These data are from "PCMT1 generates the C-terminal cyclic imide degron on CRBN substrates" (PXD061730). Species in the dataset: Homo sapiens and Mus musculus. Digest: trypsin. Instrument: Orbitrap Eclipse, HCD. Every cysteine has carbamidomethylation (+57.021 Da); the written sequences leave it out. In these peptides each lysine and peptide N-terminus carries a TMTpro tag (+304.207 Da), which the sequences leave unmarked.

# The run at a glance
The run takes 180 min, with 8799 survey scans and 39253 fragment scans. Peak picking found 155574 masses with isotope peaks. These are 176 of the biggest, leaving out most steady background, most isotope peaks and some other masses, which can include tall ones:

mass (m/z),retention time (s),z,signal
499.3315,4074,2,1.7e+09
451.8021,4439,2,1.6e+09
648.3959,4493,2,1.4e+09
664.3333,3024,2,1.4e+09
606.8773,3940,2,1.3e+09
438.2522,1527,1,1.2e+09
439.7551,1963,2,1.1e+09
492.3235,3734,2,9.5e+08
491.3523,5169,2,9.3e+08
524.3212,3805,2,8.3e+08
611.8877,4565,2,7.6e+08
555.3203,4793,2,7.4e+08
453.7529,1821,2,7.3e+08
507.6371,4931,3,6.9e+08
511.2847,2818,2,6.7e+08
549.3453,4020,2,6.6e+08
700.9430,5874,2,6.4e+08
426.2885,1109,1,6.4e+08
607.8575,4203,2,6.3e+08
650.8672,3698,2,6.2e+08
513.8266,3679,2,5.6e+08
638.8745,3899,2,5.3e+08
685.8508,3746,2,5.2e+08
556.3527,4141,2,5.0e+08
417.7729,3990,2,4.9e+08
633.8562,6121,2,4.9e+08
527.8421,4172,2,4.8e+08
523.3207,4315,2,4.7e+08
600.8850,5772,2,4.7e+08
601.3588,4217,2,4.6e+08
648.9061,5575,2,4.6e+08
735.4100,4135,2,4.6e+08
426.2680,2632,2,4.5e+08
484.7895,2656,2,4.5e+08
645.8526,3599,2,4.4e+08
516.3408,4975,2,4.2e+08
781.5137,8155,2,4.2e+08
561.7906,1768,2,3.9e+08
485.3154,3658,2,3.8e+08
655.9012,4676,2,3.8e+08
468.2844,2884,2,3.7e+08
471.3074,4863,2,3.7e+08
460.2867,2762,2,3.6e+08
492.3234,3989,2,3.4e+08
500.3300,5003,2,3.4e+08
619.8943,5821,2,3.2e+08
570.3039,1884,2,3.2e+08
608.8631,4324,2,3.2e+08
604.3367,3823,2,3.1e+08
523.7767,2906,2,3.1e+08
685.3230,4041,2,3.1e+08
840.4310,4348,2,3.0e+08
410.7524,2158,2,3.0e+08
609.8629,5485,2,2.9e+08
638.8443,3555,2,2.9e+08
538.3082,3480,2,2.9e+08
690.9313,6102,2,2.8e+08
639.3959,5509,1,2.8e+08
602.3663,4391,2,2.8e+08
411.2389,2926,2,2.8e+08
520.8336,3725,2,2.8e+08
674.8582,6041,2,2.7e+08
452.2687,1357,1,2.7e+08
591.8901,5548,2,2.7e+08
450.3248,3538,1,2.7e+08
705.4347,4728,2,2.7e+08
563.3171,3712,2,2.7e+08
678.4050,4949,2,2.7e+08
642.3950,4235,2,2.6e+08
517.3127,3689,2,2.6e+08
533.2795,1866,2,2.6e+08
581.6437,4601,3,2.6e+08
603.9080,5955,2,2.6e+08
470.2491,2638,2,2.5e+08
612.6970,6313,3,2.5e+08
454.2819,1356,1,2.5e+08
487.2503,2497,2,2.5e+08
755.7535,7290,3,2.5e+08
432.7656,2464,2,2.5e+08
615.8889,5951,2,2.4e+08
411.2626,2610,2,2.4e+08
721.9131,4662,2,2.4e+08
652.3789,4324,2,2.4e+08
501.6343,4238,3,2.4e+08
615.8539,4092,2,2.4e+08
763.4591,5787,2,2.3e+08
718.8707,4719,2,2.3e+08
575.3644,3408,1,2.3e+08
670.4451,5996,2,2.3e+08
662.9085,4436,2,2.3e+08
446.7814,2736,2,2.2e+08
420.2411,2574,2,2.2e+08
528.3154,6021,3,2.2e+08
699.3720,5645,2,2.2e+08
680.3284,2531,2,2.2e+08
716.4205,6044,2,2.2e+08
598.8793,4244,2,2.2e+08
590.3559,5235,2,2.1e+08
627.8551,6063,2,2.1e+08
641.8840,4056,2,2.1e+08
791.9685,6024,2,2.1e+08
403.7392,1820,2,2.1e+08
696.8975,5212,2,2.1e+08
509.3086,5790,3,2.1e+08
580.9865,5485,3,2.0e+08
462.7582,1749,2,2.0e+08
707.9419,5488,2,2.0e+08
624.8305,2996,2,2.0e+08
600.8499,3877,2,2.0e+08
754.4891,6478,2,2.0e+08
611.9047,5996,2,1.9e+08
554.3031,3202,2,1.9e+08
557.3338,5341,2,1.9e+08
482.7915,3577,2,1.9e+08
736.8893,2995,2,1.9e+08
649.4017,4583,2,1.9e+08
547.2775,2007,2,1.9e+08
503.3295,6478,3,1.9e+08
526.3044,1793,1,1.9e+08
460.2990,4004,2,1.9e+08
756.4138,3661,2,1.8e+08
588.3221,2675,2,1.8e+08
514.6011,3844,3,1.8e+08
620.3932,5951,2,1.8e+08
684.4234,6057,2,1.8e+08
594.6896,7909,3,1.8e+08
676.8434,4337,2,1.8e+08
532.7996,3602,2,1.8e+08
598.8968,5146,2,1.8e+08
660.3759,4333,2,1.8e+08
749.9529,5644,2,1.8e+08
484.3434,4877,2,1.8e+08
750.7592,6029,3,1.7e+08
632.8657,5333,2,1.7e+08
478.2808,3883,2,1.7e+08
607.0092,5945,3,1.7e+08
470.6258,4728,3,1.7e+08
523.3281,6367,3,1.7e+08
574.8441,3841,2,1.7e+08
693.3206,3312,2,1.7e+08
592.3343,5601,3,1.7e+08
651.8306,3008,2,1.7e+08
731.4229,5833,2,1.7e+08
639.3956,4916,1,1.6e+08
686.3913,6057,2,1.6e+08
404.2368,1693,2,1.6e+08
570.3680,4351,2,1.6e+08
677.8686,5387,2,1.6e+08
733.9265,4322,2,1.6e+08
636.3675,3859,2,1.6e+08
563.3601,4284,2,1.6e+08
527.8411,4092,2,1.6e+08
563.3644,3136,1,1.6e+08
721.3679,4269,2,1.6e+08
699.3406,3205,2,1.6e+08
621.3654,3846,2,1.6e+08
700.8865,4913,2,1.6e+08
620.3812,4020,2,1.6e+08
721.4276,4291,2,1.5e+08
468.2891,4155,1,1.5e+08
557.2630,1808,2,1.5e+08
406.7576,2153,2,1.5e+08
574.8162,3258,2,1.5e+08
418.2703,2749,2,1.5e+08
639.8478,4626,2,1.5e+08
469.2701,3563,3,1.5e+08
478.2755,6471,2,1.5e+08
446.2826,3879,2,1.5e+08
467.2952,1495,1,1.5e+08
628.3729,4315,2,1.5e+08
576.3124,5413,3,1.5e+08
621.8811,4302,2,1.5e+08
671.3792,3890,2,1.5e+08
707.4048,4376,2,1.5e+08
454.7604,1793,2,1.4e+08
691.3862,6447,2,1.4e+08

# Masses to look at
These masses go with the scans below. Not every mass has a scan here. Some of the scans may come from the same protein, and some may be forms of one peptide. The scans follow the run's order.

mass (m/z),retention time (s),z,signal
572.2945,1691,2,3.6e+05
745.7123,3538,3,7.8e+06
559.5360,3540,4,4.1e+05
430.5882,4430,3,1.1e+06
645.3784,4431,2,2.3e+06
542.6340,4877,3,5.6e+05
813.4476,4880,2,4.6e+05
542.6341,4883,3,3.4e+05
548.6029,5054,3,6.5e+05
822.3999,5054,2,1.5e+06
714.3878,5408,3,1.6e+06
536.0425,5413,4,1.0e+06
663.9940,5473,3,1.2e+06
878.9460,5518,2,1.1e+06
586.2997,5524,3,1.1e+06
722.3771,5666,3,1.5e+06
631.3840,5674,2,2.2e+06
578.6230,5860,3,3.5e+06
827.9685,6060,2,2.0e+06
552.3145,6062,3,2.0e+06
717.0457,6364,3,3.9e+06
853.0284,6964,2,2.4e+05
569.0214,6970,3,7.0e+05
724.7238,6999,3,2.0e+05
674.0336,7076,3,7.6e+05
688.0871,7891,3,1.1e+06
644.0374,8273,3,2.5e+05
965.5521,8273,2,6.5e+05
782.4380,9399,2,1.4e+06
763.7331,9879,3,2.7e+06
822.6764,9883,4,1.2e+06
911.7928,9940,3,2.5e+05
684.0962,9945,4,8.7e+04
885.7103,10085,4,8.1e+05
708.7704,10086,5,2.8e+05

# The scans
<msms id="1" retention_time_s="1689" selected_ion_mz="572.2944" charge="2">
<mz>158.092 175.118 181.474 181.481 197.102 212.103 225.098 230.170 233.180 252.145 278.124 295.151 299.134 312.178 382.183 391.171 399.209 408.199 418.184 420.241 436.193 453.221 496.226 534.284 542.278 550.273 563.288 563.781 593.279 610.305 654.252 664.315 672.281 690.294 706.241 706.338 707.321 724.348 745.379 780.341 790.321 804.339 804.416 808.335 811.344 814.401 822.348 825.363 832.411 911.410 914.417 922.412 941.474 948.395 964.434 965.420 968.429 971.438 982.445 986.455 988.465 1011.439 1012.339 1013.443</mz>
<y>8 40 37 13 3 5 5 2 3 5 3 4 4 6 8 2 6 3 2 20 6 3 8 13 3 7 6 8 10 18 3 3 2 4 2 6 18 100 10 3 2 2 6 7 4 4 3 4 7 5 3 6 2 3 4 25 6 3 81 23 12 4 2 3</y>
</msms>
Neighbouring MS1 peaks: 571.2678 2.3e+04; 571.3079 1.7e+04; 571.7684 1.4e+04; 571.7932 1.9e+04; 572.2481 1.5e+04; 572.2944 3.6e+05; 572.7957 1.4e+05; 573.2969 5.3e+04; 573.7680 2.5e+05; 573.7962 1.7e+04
Best hit: DNPNSHR - secure, 98%
Marked peaks: 175.118 = y1+, 312.178 = y2+, 399.209 = y3+, 610.305 = y5+, 724.348 = y6+, 420.241 = b1+, 534.284 = b2+, 745.379 = b4+, 832.411 = b5+, 158.092 = y1-NH3+, 295.151 = y2-NH3+, 382.183 = y3-NH3+, 496.226 = y4-NH3+, 593.279 = y5-NH3+, 706.338 = y6-H2O+, 707.321 = y6-NH3+, 814.401 = b5-H2O+, 804.416 = a5+, 563.288 = prec-H2O++, 563.781 = prec-NH3++, 197.102 = internal SH-CO, 212.103 = internal NP, 225.098 = internal SH, 299.134 = internal PNS, 436.193 = internal PNSH

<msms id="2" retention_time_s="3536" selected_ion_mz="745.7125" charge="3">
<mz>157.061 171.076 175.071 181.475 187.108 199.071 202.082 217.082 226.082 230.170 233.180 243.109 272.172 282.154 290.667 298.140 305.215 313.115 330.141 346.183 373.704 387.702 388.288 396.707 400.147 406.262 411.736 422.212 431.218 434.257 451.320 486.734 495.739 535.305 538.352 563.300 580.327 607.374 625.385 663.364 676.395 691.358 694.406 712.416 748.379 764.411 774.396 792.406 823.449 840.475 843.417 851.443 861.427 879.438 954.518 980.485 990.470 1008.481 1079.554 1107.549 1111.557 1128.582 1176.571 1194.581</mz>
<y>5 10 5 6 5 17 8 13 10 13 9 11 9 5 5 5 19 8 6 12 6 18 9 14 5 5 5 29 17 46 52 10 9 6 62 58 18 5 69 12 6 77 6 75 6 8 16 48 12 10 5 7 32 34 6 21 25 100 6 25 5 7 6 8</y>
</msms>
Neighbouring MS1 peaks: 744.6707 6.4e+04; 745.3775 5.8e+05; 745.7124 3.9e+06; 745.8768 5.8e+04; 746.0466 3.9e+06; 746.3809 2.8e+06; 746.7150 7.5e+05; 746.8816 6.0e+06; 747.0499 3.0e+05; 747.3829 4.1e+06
Best hit: EEQTSEVSSNQSSSK - secure, 99%
Marked peaks: 451.320 = y1+, 538.352 = y2+, 625.385 = y3+, 712.416 = y4+, 840.475 = y5+, 954.518 = y6+, 1128.582 = y8+, 434.257 = b1+, 563.300 = b2+, 691.358 = b3+, 792.406 = b4+, 879.438 = b5+, 1008.481 = b6+, 1107.549 = b7+, 1194.581 = b8+, 607.374 = y3-H2O+, 694.406 = y4-H2O+, 823.449 = y5-NH3+, 411.736 = y5-H2O++, 1111.557 = y8-NH3+, 774.396 = b4-H2O+, 861.427 = b5-H2O+, 990.470 = b6-H2O+, 1176.571 = b8-H2O+, 406.262 = a1+, 535.305 = a2+, 663.364 = a3+, 764.411 = a4+, 851.443 = a5+, 980.485 = a6+, 1079.554 = a7+, 157.061 = internal SS-H2O, 175.071 = internal SS, 187.108 = internal VS, 199.071 = internal SE-H2O, 202.082 = internal SN, 217.082 = internal SE, 243.109 = internal NQ, 330.141 = internal SNQ, 305.215 = intact tag

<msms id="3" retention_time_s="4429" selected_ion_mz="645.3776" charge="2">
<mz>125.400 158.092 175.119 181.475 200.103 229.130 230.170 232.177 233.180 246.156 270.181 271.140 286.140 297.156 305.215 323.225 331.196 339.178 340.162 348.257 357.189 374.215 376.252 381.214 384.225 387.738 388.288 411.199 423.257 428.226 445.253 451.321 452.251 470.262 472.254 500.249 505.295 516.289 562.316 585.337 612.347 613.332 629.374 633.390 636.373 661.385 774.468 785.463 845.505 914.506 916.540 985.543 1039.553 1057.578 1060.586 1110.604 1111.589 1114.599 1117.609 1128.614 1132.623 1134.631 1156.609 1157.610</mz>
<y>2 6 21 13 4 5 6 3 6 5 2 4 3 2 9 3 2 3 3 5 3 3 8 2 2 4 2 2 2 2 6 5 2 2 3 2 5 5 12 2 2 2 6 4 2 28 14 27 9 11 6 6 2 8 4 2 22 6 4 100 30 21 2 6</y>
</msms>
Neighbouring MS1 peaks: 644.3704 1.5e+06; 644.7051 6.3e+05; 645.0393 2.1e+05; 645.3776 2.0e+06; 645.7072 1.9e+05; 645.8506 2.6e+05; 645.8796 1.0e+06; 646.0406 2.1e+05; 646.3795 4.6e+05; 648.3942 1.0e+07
Best hit: AEGVLAAQAR - secure, 99%
Marked peaks: 175.119 = y1+, 246.156 = y2+, 374.215 = y3+, 445.253 = y4+, 516.289 = y5+, 629.374 = y6+, 785.463 = y8+, 914.506 = y9+, 376.252 = b1+, 505.295 = b2+, 562.316 = b3+, 661.385 = b4+, 774.468 = b5+, 845.505 = b6+, 916.540 = b7+, 158.092 = y1-NH3+, 229.130 = y2-NH3+, 357.189 = y3-NH3+, 428.226 = y4-NH3+, 612.347 = y6-NH3+, 348.257 = a1+, 633.390 = a4+, 636.373 = prec-H2O++, 270.181 = internal GVL, 271.140 = internal AAQ, 286.140 = internal EGV, 384.225 = internal LAAQ, 305.215 = intact tag

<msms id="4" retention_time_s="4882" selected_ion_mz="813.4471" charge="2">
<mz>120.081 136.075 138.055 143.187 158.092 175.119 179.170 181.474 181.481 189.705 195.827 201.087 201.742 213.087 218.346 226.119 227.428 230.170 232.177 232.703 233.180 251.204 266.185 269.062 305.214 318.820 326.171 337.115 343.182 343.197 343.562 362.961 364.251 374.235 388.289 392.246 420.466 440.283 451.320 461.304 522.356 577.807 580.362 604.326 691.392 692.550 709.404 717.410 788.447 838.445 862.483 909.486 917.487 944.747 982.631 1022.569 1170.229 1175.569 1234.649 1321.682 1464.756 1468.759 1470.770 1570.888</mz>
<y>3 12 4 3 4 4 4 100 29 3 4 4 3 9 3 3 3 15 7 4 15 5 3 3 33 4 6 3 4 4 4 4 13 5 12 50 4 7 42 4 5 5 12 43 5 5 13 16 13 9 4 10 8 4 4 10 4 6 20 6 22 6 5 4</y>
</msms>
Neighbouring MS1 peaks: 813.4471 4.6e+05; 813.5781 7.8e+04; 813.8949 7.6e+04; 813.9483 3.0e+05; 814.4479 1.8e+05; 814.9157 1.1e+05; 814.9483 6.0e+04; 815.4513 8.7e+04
Best hit: SPDLAEEEK - secure, 99%
Marked peaks: 451.320 = y1+, 580.362 = y2+, 709.404 = y3+, 838.445 = y4+, 909.486 = y5+, 1022.569 = y6+, 1234.649 = y8+, 392.246 = b1+, 604.326 = b3+, 717.410 = b4+, 788.447 = b5+, 917.487 = b6+, 1175.569 = b8+, 691.392 = y3-H2O+, 364.251 = a1+, 461.304 = a2+, 326.171 = internal PDL, 305.214 = intact tag

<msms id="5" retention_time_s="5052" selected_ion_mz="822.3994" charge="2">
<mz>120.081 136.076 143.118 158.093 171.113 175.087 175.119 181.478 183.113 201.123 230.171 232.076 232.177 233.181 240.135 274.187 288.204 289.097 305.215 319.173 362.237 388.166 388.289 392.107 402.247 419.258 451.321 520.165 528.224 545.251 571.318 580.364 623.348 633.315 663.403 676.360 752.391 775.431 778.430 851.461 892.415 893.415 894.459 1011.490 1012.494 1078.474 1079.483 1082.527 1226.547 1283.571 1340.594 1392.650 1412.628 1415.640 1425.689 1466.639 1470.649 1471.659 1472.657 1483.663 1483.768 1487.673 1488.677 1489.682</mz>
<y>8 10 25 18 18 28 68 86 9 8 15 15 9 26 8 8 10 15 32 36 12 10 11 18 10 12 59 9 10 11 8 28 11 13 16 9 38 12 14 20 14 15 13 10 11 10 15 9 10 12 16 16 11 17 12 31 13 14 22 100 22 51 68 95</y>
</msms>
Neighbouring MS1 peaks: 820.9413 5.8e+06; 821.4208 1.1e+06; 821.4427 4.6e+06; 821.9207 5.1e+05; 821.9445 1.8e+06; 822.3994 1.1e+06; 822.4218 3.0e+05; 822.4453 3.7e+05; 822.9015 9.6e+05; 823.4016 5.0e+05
Best hit: GGFGEVCACQVR - secure, 99%
Marked peaks: 175.119 = y1+, 274.187 = y2+, 402.247 = y3+, 633.315 = y5+, 892.415 = y7+, 1078.474 = y9+, 362.237 = b1+, 419.258 = b2+, 623.348 = b4+, 752.391 = b5+, 851.461 = b6+, 1011.490 = b7+, 1082.527 = b8+, 158.093 = y1-NH3+, 545.251 = y4-NH3+, 120.081 = imm F, 305.215 = intact tag, 893.415 = y7+ isotope, 1012.494 = b7+ isotope

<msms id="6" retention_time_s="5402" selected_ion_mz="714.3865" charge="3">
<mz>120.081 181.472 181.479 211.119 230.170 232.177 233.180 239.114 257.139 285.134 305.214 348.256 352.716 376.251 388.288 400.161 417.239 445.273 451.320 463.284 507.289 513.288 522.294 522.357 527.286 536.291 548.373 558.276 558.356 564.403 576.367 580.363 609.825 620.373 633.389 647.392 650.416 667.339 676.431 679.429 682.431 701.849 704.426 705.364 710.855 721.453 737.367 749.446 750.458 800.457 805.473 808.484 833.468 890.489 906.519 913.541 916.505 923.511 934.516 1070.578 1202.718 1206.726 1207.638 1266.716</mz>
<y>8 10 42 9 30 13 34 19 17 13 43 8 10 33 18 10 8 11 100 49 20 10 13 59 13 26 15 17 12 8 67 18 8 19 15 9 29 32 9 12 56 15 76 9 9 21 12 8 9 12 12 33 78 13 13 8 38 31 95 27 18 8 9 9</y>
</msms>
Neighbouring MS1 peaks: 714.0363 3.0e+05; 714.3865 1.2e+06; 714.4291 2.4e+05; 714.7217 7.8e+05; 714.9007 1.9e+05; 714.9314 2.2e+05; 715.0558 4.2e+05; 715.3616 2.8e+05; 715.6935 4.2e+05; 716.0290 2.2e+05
Best hit: ASLQETHFDSAQAK - secure, 99%
Marked peaks: 451.320 = y1+, 522.357 = y2+, 650.416 = y3+, 721.453 = y4+, 808.484 = y5+, 923.511 = y6+, 1070.578 = y7+, 1207.638 = y8+, 376.251 = b1+, 463.284 = b2+, 576.367 = b3+, 704.426 = b4+, 833.468 = b5+, 934.516 = b6+, 536.291 = b7++, 609.825 = b8++, 667.339 = b9++, 710.855 = b10++, 633.389 = y3-NH3+, 352.716 = y4-NH3++, 445.273 = b2-H2O+, 558.356 = b3-H2O+, 916.505 = b6-H2O+, 527.286 = b7-H2O++, 701.849 = b10-H2O++, 737.367 = b11-H2O++, 348.256 = a1+, 548.373 = a3+, 676.431 = a4+, 805.473 = a5+, 906.519 = a6+, 211.119 = internal TH-CO, 239.114 = internal TH, 257.139 = internal HF-CO, 285.134 = internal HF, 400.161 = internal HFD, 120.081 = imm F, 305.214 = intact tag

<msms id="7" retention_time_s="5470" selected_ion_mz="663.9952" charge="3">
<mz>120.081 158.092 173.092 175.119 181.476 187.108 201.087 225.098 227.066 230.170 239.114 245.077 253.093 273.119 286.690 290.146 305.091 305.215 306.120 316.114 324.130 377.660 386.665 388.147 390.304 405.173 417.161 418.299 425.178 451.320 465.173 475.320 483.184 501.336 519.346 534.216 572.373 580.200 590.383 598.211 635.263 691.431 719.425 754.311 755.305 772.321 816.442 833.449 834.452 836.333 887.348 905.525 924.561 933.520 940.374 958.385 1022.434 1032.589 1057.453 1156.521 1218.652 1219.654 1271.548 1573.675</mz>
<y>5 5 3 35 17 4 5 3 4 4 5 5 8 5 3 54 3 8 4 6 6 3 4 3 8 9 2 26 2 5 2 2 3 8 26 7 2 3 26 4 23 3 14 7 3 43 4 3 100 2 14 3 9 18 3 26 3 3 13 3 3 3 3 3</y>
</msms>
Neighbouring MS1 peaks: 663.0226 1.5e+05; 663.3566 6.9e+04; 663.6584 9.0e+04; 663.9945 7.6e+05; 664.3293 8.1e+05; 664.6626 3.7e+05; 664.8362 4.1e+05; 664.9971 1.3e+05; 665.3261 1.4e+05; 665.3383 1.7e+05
Best hit: LTAEDVVADHTEDDR - secure, 99%
Marked peaks: 175.119 = y1+, 290.146 = y2+, 405.173 = y3+, 534.216 = y4+, 635.263 = y5+, 772.321 = y6+, 386.665 = y6++, 887.348 = y7+, 958.385 = y8+, 1057.453 = y9+, 1156.521 = y10+, 1271.548 = y11+, 418.299 = b1+, 519.346 = b2+, 590.383 = b3+, 719.425 = b4+, 834.452 = b5+, 933.520 = b6+, 1032.589 = b7+, 1218.652 = b9+, 158.092 = y1-NH3+, 273.119 = y2-NH3+, 388.147 = y3-NH3+, 754.311 = y6-H2O+, 377.660 = y6-H2O++, 940.374 = y8-H2O+, 501.336 = b2-H2O+, 572.373 = b3-H2O+, 816.442 = b5-H2O+, 390.304 = a1+, 691.431 = a4+, 905.525 = a6+, 173.092 = internal TA, 201.087 = internal AE, 225.098 = internal DH-CO, 227.066 = internal ED-H2O, 239.114 = internal HT, 245.077 = internal ED, 253.093 = internal DH, 316.114 = internal AED, 324.130 = internal ADH, 417.161 = internal TAED, 425.178 = internal ADHT, 483.184 = internal DHTE, 305.215 = intact tag, 1219.654 = b9+ isotope

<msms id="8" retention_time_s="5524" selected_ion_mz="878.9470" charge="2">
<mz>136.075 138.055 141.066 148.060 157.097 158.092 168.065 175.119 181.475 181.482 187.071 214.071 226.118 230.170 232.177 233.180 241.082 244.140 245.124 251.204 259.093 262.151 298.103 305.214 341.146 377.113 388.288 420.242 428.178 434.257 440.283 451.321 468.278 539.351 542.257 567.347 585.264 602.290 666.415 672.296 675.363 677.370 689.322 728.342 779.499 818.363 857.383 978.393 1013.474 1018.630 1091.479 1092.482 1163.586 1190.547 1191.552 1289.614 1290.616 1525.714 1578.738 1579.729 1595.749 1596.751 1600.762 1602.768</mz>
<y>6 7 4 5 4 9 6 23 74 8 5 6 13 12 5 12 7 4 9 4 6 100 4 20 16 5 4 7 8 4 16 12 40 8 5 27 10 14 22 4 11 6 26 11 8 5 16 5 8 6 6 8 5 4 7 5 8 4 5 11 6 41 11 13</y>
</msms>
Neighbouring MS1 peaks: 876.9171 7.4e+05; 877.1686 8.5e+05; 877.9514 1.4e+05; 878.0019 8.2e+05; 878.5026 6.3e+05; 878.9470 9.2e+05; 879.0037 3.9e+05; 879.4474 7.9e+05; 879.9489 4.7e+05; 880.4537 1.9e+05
Best hit: YVVLCESPQDSR - secure, 99%
Marked peaks: 175.119 = y1+, 262.151 = y2+, 602.290 = y5+, 689.322 = y6+, 818.363 = y7+, 978.393 = y8+, 1091.479 = y9+, 1190.547 = y10+, 1289.614 = y11+, 468.278 = b1+, 567.347 = b2+, 666.415 = b3+, 779.499 = b4+, 158.092 = y1-NH3+, 244.140 = y2-H2O+, 245.124 = y2-NH3+, 585.264 = y5-NH3+, 672.296 = y6-NH3+, 440.283 = a1+, 539.351 = a2+, 226.118 = internal PQ, 341.146 = internal PQD, 377.113 = internal CES, 428.178 = internal SPQD, 136.075 = imm Y, 305.214 = intact tag, 1092.482 = y9+ isotope, 1290.616 = y11+ isotope

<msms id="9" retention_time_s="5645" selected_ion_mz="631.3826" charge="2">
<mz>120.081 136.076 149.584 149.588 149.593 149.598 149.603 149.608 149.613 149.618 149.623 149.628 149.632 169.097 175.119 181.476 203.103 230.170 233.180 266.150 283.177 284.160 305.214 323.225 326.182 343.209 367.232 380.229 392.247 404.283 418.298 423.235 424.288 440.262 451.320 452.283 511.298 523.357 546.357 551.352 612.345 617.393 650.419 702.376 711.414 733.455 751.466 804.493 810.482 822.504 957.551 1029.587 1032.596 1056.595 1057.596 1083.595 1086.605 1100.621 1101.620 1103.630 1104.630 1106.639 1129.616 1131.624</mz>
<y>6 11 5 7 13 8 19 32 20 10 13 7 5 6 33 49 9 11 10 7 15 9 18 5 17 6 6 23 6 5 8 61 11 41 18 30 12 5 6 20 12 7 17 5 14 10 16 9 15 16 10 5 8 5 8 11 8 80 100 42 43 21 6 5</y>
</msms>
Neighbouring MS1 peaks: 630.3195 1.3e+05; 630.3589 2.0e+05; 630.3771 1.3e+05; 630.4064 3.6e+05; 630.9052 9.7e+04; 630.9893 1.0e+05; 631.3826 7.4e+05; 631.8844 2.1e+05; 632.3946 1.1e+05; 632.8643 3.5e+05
Best hit: FVVTAPPAR - secure, 99%
Marked peaks: 175.119 = y1+, 343.209 = y3+, 440.262 = y4+, 511.298 = y5+, 612.345 = y6+, 711.414 = y7+, 810.482 = y8+, 452.283 = b1+, 551.352 = b2+, 650.419 = b3+, 751.466 = b4+, 822.504 = b5+, 326.182 = y3-NH3+, 423.235 = y4-NH3+, 733.455 = b4-H2O+, 804.493 = b5-H2O+, 424.288 = a1+, 523.357 = a2+, 266.150 = internal APP, 120.081 = imm F, 305.214 = intact tag

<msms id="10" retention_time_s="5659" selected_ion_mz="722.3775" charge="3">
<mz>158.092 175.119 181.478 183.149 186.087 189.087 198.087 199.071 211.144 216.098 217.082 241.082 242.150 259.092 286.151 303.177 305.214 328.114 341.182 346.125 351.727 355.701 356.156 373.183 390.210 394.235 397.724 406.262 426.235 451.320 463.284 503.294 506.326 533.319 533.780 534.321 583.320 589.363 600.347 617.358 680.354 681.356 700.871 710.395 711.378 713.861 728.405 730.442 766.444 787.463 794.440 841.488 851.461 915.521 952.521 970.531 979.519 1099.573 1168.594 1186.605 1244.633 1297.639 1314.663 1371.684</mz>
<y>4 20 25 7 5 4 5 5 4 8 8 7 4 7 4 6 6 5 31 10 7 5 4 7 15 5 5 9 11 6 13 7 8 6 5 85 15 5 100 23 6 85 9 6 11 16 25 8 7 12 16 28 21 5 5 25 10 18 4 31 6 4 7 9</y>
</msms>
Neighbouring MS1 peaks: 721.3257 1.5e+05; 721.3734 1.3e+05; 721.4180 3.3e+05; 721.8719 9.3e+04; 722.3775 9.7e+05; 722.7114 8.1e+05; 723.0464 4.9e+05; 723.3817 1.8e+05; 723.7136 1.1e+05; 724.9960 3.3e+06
Best hit: TGAM[Oxidation]LGQSEELQPLSQR - secure, 99%
Marked peaks: 175.119 = y1+, 303.177 = y2+, 390.210 = y3+, 503.294 = y4+, 600.347 = y5+, 728.405 = y6+, 841.488 = y7+, 970.531 = y8+, 1099.573 = y9+, 1186.605 = y10+, 1314.663 = y11+, 1371.684 = y12+, 406.262 = b1+, 463.284 = b2+, 534.321 = b3+, 681.356 = b4+, 794.440 = b5+, 851.461 = b6+, 979.519 = b7+, 158.092 = y1-NH3+, 286.151 = y2-NH3+, 373.183 = y3-NH3+, 583.320 = y5-NH3+, 710.395 = y6-H2O+, 711.378 = y6-NH3+, 355.701 = y6-H2O++, 952.521 = y8-H2O+, 1168.594 = y10-H2O+, 1297.639 = y11-NH3+, 617.358 = b4-CH4SO+, 730.442 = b5-CH4SO+, 787.463 = b6-CH4SO+, 915.521 = b7-CH4SO+, 506.326 = a3+, 766.444 = a5+, 183.149 = internal PL-CO, 186.087 = internal GQ, 189.087 = internal SE-CO, 198.087 = internal QS-H2O, 199.071 = internal SE-H2O, 211.144 = internal PL, 216.098 = internal QS, 217.082 = internal SE, 241.082 = internal EE-H2O, 242.150 = internal LQ, 259.092 = internal EE, 328.114 = internal SEE-H2O, 346.125 = internal SEE, 426.235 = internal QPLS, 305.214 = intact tag

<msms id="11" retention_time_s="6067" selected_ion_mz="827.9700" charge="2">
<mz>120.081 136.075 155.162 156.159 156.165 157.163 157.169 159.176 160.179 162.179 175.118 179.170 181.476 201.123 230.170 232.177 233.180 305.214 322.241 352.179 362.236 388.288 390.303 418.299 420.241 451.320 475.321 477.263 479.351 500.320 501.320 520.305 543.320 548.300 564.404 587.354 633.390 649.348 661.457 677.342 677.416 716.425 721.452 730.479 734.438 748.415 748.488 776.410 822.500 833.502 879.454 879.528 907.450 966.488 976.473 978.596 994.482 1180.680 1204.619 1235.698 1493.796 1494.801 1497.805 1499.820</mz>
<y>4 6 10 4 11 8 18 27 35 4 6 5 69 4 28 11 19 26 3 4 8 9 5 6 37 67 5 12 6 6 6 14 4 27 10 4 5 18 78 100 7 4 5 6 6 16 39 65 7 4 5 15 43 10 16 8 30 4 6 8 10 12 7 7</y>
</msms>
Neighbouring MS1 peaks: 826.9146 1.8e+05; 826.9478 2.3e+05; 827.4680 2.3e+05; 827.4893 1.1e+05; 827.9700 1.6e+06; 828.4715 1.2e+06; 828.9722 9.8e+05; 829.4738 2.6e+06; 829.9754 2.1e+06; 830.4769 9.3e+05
Best hit: DGAEVMSPLK - secure, 99%
Marked peaks: 451.320 = y1+, 564.404 = y2+, 661.457 = y3+, 748.488 = y4+, 879.528 = y5+, 978.596 = y6+, 1235.698 = y9+, 420.241 = b1+, 477.263 = b2+, 548.300 = b3+, 677.342 = b4+, 776.410 = b5+, 907.450 = b6+, 994.482 = b7+, 1204.619 = b9+, 730.479 = y4-H2O+, 976.473 = b7-H2O+, 520.305 = a3+, 649.348 = a4+, 748.415 = a5+, 879.454 = a6+, 966.488 = a7+, 305.214 = intact tag

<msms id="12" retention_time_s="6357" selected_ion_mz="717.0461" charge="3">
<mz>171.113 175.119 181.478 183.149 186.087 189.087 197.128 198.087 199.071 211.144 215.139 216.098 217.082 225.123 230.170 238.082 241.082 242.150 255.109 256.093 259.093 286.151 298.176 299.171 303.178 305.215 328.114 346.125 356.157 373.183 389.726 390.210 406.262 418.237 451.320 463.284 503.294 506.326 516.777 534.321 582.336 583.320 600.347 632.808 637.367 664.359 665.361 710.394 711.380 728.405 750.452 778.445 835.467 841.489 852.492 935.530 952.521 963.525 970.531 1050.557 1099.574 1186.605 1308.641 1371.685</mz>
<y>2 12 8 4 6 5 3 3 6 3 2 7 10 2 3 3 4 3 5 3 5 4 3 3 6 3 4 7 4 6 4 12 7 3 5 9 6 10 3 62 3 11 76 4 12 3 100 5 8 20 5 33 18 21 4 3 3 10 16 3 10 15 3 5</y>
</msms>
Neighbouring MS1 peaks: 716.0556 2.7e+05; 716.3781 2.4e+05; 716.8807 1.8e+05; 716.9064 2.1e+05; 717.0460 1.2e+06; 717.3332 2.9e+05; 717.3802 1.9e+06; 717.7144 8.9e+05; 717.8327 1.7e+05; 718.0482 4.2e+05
Compared with scan 10, this peptide measures about 15.99 Da lighter. Recurring here: that scan's y4+, y5+, y6+, y7+, y8+, y9+, y10+ and y12+. Moved by the same mass: that scan's b4+ to 665.361, b5+ to 778.445, b6+ to 835.467, b7+ to 963.525.
Best hit: TGAMLGQSEELQPLSQR - secure, 99%
Marked peaks: 175.119 = y1+, 303.178 = y2+, 390.210 = y3+, 503.294 = y4+, 600.347 = y5+, 728.405 = y6+, 841.489 = y7+, 970.531 = y8+, 1099.574 = y9+, 1186.605 = y10+, 1371.685 = y12+, 406.262 = b1+, 463.284 = b2+, 534.321 = b3+, 665.361 = b4+, 778.445 = b5+, 835.467 = b6+, 963.525 = b7+, 1050.557 = b8+, 1308.641 = b10+, 286.151 = y2-NH3+, 373.183 = y3-NH3+, 582.336 = y5-H2O+, 583.320 = y5-NH3+, 710.394 = y6-H2O+, 952.521 = y8-H2O+, 506.326 = a3+, 637.367 = a4+, 750.452 = a5+, 935.530 = a7+, 171.113 = internal LG, 183.149 = internal PL-CO, 186.087 = internal GQ, 189.087 = internal SE-CO, 198.087 = internal QS-H2O, 199.071 = internal SE-H2O, 211.144 = internal PL, 216.098 = internal QS, 217.082 = internal SE, 241.082 = internal EE-H2O, 242.150 = internal LQ, 259.093 = internal EE, 298.176 = internal PLS, 299.171 = internal LGQ, 328.114 = internal SEE-H2O, 346.125 = internal SEE, 305.215 = intact tag

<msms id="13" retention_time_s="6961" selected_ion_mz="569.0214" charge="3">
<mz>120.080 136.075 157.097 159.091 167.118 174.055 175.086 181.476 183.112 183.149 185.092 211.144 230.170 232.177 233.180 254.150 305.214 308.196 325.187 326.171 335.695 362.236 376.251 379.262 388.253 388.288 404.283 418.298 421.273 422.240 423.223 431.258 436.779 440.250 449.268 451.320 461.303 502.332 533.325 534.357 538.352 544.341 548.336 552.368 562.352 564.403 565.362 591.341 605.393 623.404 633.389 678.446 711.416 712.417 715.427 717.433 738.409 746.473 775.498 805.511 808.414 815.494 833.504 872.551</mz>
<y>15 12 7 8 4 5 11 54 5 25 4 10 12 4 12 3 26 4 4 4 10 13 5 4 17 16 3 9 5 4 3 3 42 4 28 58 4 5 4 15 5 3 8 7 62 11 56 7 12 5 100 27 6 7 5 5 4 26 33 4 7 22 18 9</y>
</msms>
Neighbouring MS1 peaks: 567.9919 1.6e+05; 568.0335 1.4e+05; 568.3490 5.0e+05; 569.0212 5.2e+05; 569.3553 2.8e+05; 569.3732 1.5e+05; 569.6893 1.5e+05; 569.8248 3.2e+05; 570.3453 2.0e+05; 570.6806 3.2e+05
Best hit: GSLALSPPLNK - secure, 99%
Marked peaks: 451.320 = y1+, 565.362 = y2+, 678.446 = y3+, 775.498 = y4+, 388.253 = y4++, 872.551 = y5+, 436.779 = y5++, 362.236 = b1+, 449.268 = b2+, 562.352 = b3+, 633.389 = b4+, 746.473 = b5+, 833.504 = b6+, 548.336 = y2-NH3+, 431.258 = b2-H2O+, 544.341 = b3-H2O+, 815.494 = b6-H2O+, 421.273 = a2+, 534.357 = a3+, 605.393 = a4+, 805.511 = a6+, 157.097 = internal SP-CO, 183.149 = internal PL-CO, 185.092 = internal SP, 211.144 = internal PL, 308.196 = internal PPL, 325.187 = internal PLN, 422.240 = internal PPLN, 305.214 = intact tag

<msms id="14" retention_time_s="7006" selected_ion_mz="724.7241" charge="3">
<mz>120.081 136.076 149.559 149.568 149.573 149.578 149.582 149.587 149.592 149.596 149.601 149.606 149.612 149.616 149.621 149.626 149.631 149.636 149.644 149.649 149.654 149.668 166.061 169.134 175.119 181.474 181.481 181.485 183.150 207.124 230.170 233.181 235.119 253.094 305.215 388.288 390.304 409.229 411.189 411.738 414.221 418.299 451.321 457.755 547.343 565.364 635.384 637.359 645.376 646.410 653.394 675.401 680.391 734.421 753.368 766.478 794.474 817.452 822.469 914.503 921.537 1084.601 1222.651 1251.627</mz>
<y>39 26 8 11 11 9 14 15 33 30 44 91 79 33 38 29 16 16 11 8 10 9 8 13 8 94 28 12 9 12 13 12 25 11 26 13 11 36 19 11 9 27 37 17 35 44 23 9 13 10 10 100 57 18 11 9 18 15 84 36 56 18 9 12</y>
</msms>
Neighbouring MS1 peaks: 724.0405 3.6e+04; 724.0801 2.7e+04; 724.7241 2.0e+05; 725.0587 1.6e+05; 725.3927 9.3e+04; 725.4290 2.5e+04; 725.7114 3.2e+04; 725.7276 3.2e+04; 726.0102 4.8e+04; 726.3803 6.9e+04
Best hit: IEQFVYSSPHDNK - secure, 99%
Marked peaks: 451.321 = y1+, 565.364 = y2+, 680.391 = y3+, 817.452 = y4+, 409.229 = y4++, 914.503 = y5+, 457.755 = y5++, 1251.627 = y8+, 418.299 = b1+, 547.343 = b2+, 675.401 = b3+, 822.469 = b4+, 921.537 = b5+, 1084.601 = b6+, 390.304 = a1+, 794.474 = a4+, 207.124 = internal PH-CO, 235.119 = internal PH, 253.094 = internal HD, 120.081 = imm F, 136.076 = imm Y, 305.215 = intact tag

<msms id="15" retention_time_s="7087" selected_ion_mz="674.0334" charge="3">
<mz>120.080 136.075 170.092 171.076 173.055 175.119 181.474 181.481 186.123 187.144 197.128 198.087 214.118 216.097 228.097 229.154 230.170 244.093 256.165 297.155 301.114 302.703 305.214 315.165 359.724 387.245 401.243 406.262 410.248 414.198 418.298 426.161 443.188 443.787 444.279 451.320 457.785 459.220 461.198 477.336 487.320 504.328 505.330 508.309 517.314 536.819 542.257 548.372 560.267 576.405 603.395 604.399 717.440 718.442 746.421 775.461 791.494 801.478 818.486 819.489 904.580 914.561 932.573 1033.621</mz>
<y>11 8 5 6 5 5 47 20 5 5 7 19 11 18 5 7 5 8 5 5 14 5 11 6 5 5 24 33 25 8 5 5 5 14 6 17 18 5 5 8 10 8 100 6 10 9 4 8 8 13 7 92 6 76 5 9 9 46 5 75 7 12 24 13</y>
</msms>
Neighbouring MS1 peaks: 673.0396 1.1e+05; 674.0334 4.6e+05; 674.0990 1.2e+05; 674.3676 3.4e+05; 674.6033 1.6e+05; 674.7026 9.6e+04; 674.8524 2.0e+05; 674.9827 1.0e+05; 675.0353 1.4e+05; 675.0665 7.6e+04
Best hit: TVVNTITGSTNVGDQLP - secure, 99%
Marked peaks: 229.154 = y2+, 406.262 = b1+, 505.330 = b2+, 604.399 = b3+, 718.442 = b4+, 819.489 = b5+, 932.573 = b6+, 1033.621 = b7+, 487.320 = b2-H2O+, 801.478 = b5-H2O+, 914.561 = b6-H2O+, 477.336 = a2+, 576.405 = a3+, 791.494 = a5+, 904.580 = a6+, 173.055 = internal GD, 186.123 = internal VN-CO, 198.087 = internal NT-H2O, 214.118 = internal VN, 216.097 = internal NT, 244.093 = internal DQ, 297.155 = internal VNT-H2O, 301.114 = internal GDQ, 315.165 = internal VNT, 414.198 = internal GDQL, 305.214 = intact tag

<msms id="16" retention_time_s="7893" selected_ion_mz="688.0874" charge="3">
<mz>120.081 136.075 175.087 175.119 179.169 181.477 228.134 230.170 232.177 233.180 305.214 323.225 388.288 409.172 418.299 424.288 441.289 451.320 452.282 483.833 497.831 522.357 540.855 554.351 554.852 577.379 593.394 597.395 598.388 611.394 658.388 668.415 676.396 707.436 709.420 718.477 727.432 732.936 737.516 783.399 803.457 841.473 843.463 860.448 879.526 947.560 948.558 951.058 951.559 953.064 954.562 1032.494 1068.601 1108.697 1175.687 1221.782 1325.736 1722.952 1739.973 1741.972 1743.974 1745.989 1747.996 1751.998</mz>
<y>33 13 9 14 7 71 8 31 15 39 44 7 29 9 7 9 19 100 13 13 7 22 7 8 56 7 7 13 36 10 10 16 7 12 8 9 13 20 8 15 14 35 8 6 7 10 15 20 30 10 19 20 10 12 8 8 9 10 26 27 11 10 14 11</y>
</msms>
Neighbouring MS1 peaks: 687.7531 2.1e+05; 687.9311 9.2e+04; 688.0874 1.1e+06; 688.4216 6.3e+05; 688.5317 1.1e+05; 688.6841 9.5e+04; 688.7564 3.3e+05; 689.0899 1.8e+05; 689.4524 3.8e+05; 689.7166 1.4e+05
Best hit: KGSLNINEFK - secure, 99%
Marked peaks: 451.320 = y1+, 598.388 = y2+, 727.432 = y3+, 841.473 = y4+, 954.562 = y5+, 1068.601 = y6+, 1325.736 = y9+, 737.516 = b1+, 441.289 = b3++, 497.831 = b4++, 1108.697 = b5+, 554.852 = b5++, 1221.782 = b6+, 611.394 = b6++, 668.415 = b7++, 732.936 = b8++, 709.420 = y3-H2O+, 120.081 = imm F, 305.214 = intact tag

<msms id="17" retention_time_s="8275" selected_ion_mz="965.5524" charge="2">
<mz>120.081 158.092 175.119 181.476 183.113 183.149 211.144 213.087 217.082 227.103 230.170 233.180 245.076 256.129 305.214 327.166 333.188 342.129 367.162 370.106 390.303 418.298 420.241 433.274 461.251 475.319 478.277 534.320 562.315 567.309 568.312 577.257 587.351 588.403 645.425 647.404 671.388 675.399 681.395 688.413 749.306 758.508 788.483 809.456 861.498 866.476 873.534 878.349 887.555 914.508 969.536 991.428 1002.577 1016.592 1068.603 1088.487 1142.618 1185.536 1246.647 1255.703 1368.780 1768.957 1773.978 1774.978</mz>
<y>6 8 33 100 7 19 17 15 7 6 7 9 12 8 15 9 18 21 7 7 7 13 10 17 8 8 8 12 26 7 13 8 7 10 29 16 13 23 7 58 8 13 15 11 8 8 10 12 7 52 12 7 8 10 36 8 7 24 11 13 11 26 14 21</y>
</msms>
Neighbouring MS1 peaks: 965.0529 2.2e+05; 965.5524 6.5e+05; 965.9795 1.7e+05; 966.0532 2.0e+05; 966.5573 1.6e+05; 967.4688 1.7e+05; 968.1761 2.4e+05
Best hit: QEILVEPEPLFGVR - secure, 99%
Marked peaks: 175.119 = y1+, 478.277 = y4+, 688.413 = y6+, 914.508 = y8+, 1142.618 = y10+, 1255.703 = y11+, 1368.780 = y12+, 433.274 = b1+, 562.315 = b2+, 675.399 = b3+, 788.483 = b4+, 887.555 = b5+, 1016.592 = b6+, 158.092 = y1-NH3+, 461.251 = y4-NH3+, 671.388 = y6-NH3+, 534.320 = a2+, 647.404 = a3+, 120.081 = imm F, 305.214 = intact tag

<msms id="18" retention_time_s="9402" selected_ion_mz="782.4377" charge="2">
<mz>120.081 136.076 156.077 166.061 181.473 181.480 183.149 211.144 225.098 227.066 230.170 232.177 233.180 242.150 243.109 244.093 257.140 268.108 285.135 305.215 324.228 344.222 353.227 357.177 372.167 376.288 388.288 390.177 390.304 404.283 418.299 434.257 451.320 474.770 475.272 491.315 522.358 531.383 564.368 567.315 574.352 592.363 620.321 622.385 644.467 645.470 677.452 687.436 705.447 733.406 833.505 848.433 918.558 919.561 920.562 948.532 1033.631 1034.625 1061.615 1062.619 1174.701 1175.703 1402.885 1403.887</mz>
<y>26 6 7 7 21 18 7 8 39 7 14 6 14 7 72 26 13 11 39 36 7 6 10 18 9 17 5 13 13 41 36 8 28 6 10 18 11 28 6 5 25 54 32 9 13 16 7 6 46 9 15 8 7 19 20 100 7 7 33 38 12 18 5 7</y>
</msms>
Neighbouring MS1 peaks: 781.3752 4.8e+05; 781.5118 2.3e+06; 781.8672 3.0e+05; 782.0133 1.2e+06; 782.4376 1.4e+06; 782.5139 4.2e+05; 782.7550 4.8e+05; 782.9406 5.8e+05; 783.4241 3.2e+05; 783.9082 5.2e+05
Best hit: VSTLQDLLFHS - secure, 99%
Marked peaks: 243.109 = y2+, 390.177 = y3+, 404.283 = b1+, 491.315 = b2+, 592.363 = b3+, 705.447 = b4+, 833.505 = b5+, 948.532 = b6+, 1061.615 = b7+, 1174.701 = b8+, 225.098 = y2-H2O+, 372.167 = y3-H2O+, 574.352 = b3-H2O+, 687.436 = b4-H2O+, 376.288 = a1+, 564.368 = a3+, 677.452 = a4+, 242.150 = internal LQ, 244.093 = internal QD, 257.140 = internal FH-CO, 285.135 = internal FH, 357.177 = internal LQD, 120.081 = imm F, 305.215 = intact tag, 1062.619 = b7+ isotope

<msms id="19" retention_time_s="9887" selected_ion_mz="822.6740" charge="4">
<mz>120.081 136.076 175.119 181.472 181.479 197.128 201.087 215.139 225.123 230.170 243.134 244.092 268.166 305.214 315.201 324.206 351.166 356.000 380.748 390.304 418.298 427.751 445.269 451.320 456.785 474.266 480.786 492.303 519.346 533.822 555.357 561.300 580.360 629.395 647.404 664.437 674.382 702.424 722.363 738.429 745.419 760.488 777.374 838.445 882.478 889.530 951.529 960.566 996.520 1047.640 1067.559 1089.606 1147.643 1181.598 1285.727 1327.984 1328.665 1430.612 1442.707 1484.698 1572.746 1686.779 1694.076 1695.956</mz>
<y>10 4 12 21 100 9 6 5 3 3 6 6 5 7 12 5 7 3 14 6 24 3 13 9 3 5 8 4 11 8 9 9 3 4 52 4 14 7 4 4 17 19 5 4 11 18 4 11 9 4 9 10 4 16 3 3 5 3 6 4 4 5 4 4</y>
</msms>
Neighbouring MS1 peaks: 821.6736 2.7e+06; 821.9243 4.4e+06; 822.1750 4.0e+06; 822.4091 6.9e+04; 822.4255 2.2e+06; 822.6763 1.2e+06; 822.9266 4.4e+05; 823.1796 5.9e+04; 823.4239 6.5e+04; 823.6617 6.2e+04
Best hit: LTQLEAELTAVQDENFNANHALSGLER - secure, 99%
Marked peaks: 175.119 = y1+, 474.266 = y4+, 561.300 = y5+, 674.382 = y6+, 745.419 = y7+, 882.478 = y8+, 996.520 = y9+, 1067.559 = y10+, 1181.598 = y11+, 1328.665 = y12+, 1442.707 = y13+, 1686.779 = y15+, 418.298 = b1+, 519.346 = b2+, 647.404 = b3+, 760.488 = b4+, 889.530 = b5+, 960.566 = b6+, 1089.606 = b7+, 777.374 = y14-H2O++, 629.395 = b3-H2O+, 1285.727 = b9-H2O+, 390.304 = a1+, 197.128 = internal LT-H2O, 201.087 = internal EA, 215.139 = internal LT, 225.123 = internal LE-H2O, 243.134 = internal LE, 244.092 = internal QD, 120.081 = imm F, 305.214 = intact tag

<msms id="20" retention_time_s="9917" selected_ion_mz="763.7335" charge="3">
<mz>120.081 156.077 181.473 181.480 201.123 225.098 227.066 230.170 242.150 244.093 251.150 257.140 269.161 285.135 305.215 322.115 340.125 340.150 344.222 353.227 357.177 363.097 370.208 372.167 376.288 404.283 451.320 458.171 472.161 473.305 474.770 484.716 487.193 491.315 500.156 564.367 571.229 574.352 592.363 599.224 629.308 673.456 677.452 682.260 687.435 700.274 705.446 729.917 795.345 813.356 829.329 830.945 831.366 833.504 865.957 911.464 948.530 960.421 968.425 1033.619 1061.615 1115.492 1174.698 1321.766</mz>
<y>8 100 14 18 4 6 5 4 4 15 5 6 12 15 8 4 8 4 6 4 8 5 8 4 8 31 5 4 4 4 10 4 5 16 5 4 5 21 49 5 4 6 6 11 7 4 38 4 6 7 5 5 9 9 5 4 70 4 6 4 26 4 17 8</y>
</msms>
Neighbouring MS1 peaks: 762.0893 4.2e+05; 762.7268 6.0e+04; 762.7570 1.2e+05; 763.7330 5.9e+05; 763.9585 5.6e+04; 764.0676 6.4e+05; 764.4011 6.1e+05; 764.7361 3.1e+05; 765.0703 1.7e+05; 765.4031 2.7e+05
Against scan 18, the neutral mass is about 725.32 Da heavier. Recurring here: that scan's b1+, b2+, b3+, b4+, b5+, b6+, b7+ and b8+. Shifted by that mass: that scan's y2+ to 968.425 (y8+ here), y3+ to 1115.492 (y9+ here).
Best hit: VSTLQDLLFHSDCVTLH - secure, 99%
Marked peaks: 156.077 = y1+, 269.161 = y2+, 370.208 = y3+, 629.308 = y5+, 831.366 = y7+, 968.425 = y8+, 484.716 = y8++, 1115.492 = y9+, 404.283 = b1+, 491.315 = b2+, 592.363 = b3+, 705.446 = b4+, 833.504 = b5+, 948.530 = b6+, 1061.615 = b7+, 1174.698 = b8+, 1321.766 = b9+, 729.917 = b10++, 830.945 = b12++, 251.150 = y2-H2O+, 813.356 = y7-H2O+, 473.305 = b2-H2O+, 574.352 = b3-H2O+, 687.435 = b4-H2O+, 376.288 = a1+, 564.367 = a3+, 677.452 = a4+, 1033.619 = a7+, 201.123 = internal VT, 225.098 = internal HS, 242.150 = internal LQ, 244.093 = internal QD, 257.140 = internal FH-CO, 285.135 = internal FH, 322.115 = internal HSD-H2O, 340.125 = internal HSD, 357.177 = internal LQD, 363.097 = internal SDC, 372.167 = internal FHS, 487.193 = internal FHSD, 500.156 = internal HSDC, 120.081 = imm F, 305.215 = intact tag

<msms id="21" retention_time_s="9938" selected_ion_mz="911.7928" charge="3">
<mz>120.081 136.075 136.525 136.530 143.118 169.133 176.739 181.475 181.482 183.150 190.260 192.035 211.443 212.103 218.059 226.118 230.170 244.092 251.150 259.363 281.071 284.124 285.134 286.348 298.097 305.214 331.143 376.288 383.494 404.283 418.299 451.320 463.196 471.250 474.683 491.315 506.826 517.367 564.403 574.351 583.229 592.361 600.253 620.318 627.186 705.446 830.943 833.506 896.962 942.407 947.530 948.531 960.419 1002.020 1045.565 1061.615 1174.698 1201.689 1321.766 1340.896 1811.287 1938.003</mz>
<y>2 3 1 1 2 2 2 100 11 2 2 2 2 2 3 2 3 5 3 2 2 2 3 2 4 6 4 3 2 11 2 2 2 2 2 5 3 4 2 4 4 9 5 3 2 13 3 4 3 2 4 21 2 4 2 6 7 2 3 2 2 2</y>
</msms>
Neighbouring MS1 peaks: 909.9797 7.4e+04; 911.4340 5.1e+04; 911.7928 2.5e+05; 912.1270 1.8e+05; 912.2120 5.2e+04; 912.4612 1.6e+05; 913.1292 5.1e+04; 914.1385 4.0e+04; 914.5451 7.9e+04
Against scan 20, the neutral mass is about 444.18 Da heavier. Recurring here: scan 20's b3+, b4+, b5+, b6+, b7+, b8+, b9+ and b12++. Moved by the same mass: scan 20's y1+ to 600.253 (y5+ here).
Best hit: VSTLQDLLFHSDCVTLHCGLN - secure, 99%
Marked peaks: 463.196 = y4+, 600.253 = y5+, 404.283 = b1+, 491.315 = b2+, 592.361 = b3+, 705.446 = b4+, 833.506 = b5+, 948.531 = b6+, 1061.615 = b7+, 1174.698 = b8+, 1321.766 = b9+, 830.943 = b12++, 583.229 = y5-NH3+, 574.351 = b3-H2O+, 1002.020 = b15-H2O++, 376.288 = a1+, 331.143 = internal CGL, 120.081 = imm F, 305.214 = intact tag

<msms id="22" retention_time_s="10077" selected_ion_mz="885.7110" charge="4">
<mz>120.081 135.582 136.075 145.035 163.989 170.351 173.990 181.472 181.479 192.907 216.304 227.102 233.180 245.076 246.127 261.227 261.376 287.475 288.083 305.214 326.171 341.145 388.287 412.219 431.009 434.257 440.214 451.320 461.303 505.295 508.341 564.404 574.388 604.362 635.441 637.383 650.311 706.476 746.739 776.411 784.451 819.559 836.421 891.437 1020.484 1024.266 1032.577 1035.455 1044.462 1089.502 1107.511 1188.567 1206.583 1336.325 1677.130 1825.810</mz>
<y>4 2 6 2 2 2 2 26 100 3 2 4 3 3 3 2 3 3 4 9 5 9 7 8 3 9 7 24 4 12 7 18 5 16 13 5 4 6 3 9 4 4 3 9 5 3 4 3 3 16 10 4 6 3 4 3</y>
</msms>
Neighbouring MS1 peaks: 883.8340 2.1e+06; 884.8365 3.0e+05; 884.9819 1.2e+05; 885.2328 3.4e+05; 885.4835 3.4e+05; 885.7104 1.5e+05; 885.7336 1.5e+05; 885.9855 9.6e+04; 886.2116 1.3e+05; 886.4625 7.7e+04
Best hit: EAVGDDESVPENVLNFDDLTADALAALK - probable, 90%
Marked peaks: 451.320 = y1+, 564.404 = y2+, 635.441 = y3+, 706.476 = y4+, 819.559 = y5+, 434.257 = b1+, 505.295 = b2+, 604.362 = b3+, 776.411 = b5+, 891.437 = b6+, 1020.484 = b7+, 1107.511 = b8+, 1206.583 = b9+, 637.383 = y10-NH3++, 1089.502 = b8-H2O+, 1188.567 = b9-H2O+, 288.083 = internal GDD, 326.171 = internal VPE, 341.145 = internal PEN, 440.214 = internal VPEN, 120.081 = imm F, 305.214 = intact tag

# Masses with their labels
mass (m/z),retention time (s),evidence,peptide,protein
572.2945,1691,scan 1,DNPNSHR,Lamb2
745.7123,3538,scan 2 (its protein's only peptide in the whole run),EEQTSEVSSNQSSSK,Trappc12 (rests on one peptide)
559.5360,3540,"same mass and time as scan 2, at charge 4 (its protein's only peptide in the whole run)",EEQTSEVSSNQSSSK,Trappc12 (rests on one peptide)
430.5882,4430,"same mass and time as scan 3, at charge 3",AEGVLAAQAR,Lamb2
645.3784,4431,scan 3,AEGVLAAQAR,Lamb2
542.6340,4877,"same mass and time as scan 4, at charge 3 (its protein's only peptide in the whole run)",SPDLAEEEK,Mphosph8 (rests on one peptide)
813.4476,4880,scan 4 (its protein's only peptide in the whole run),SPDLAEEEK,Mphosph8 (rests on one peptide)
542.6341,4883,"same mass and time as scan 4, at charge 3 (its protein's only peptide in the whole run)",SPDLAEEEK,Mphosph8 (rests on one peptide)
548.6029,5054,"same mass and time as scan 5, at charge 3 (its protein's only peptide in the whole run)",GGFGEVCACQVR,Grk5 (or a close relative) (rests on one peptide)
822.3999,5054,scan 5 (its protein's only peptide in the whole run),GGFGEVCACQVR,Grk5 (or a close relative) (rests on one peptide)
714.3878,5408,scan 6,ASLQETHFDSAQAK,Ubxn7
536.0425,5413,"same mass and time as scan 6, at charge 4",ASLQETHFDSAQAK,Ubxn7
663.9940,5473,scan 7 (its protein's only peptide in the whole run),LTAEDVVADHTEDDR,Tdrp (rests on one peptide)
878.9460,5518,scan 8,YVVLCESPQDSR,Tbc1d15
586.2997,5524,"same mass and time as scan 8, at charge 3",YVVLCESPQDSR,Tbc1d15
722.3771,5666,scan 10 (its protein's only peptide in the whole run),TGAM[Oxidation]LGQSEELQPLSQR,Epn2 (rests on one peptide)
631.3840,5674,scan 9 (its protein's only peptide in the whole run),FVVTAPPAR,Cggbp1 (rests on one peptide)
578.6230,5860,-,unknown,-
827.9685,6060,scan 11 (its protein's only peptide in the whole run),DGAEVMSPLK,Actl6b (rests on one peptide)
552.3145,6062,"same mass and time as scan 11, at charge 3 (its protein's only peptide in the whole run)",DGAEVMSPLK,Actl6b (rests on one peptide)
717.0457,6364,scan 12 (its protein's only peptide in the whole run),TGAMLGQSEELQPLSQR,Epn2 (rests on one peptide)
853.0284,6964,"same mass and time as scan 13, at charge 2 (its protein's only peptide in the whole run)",GSLALSPPLNK,Ift22 (rests on one peptide)
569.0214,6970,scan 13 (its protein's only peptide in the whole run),GSLALSPPLNK,Ift22 (rests on one peptide)
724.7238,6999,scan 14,IEQFVYSSPHDNK,Sars1
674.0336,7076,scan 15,TVVNTITGSTNVGDQLP,Ap3m2
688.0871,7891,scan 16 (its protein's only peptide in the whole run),KGSLNINEFK,S100a13 (rests on one peptide)
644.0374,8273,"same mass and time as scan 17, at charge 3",QEILVEPEPLFGVR,Ubxn7
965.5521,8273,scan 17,QEILVEPEPLFGVR,Ubxn7
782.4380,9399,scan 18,VSTLQDLLFHS,Ctbp1
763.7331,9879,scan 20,VSTLQDLLFHSDCVTLH,Ctbp1
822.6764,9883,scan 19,LTQLEAELTAVQDENFNANHALSGLER,Lamb2
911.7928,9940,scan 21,VSTLQDLLFHSDCVTLHCGLN,Ctbp1
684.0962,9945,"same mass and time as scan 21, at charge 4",VSTLQDLLFHSDCVTLHCGLN,Ctbp1
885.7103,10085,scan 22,EAVGDDESVPENVLNFDDLTADALAALK,Sars1
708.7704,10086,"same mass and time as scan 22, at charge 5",EAVGDDESVPENVLNFDDLTADALAALK,Sars1

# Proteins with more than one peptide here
- Scans 1, 3 and 19: 3 peptides of Laminin subunit beta-2 (Lamb2, Q61292). These scans cover residues 104-110, 1277-1303 and 1722-1731 of its 1799 residues.
- Scans 6 and 17: 2 peptides of UBX domain-containing protein 7 (Ubxn7, Q6P5G6). These scans cover residues 85-98 and 274-287 of its 467 residues.
- Scans 14 and 22: 2 peptides of Serine--tRNA ligase, cytoplasmic (Sars1, P26638). These scans cover residues 72-99 and 324-336 of its 512 residues.
- Scans 18, 20 and 21: 3 peptides of C-terminal-binding protein 1 (Ctbp1, O88712). These scans cover residues 220-240 of its 441 residues.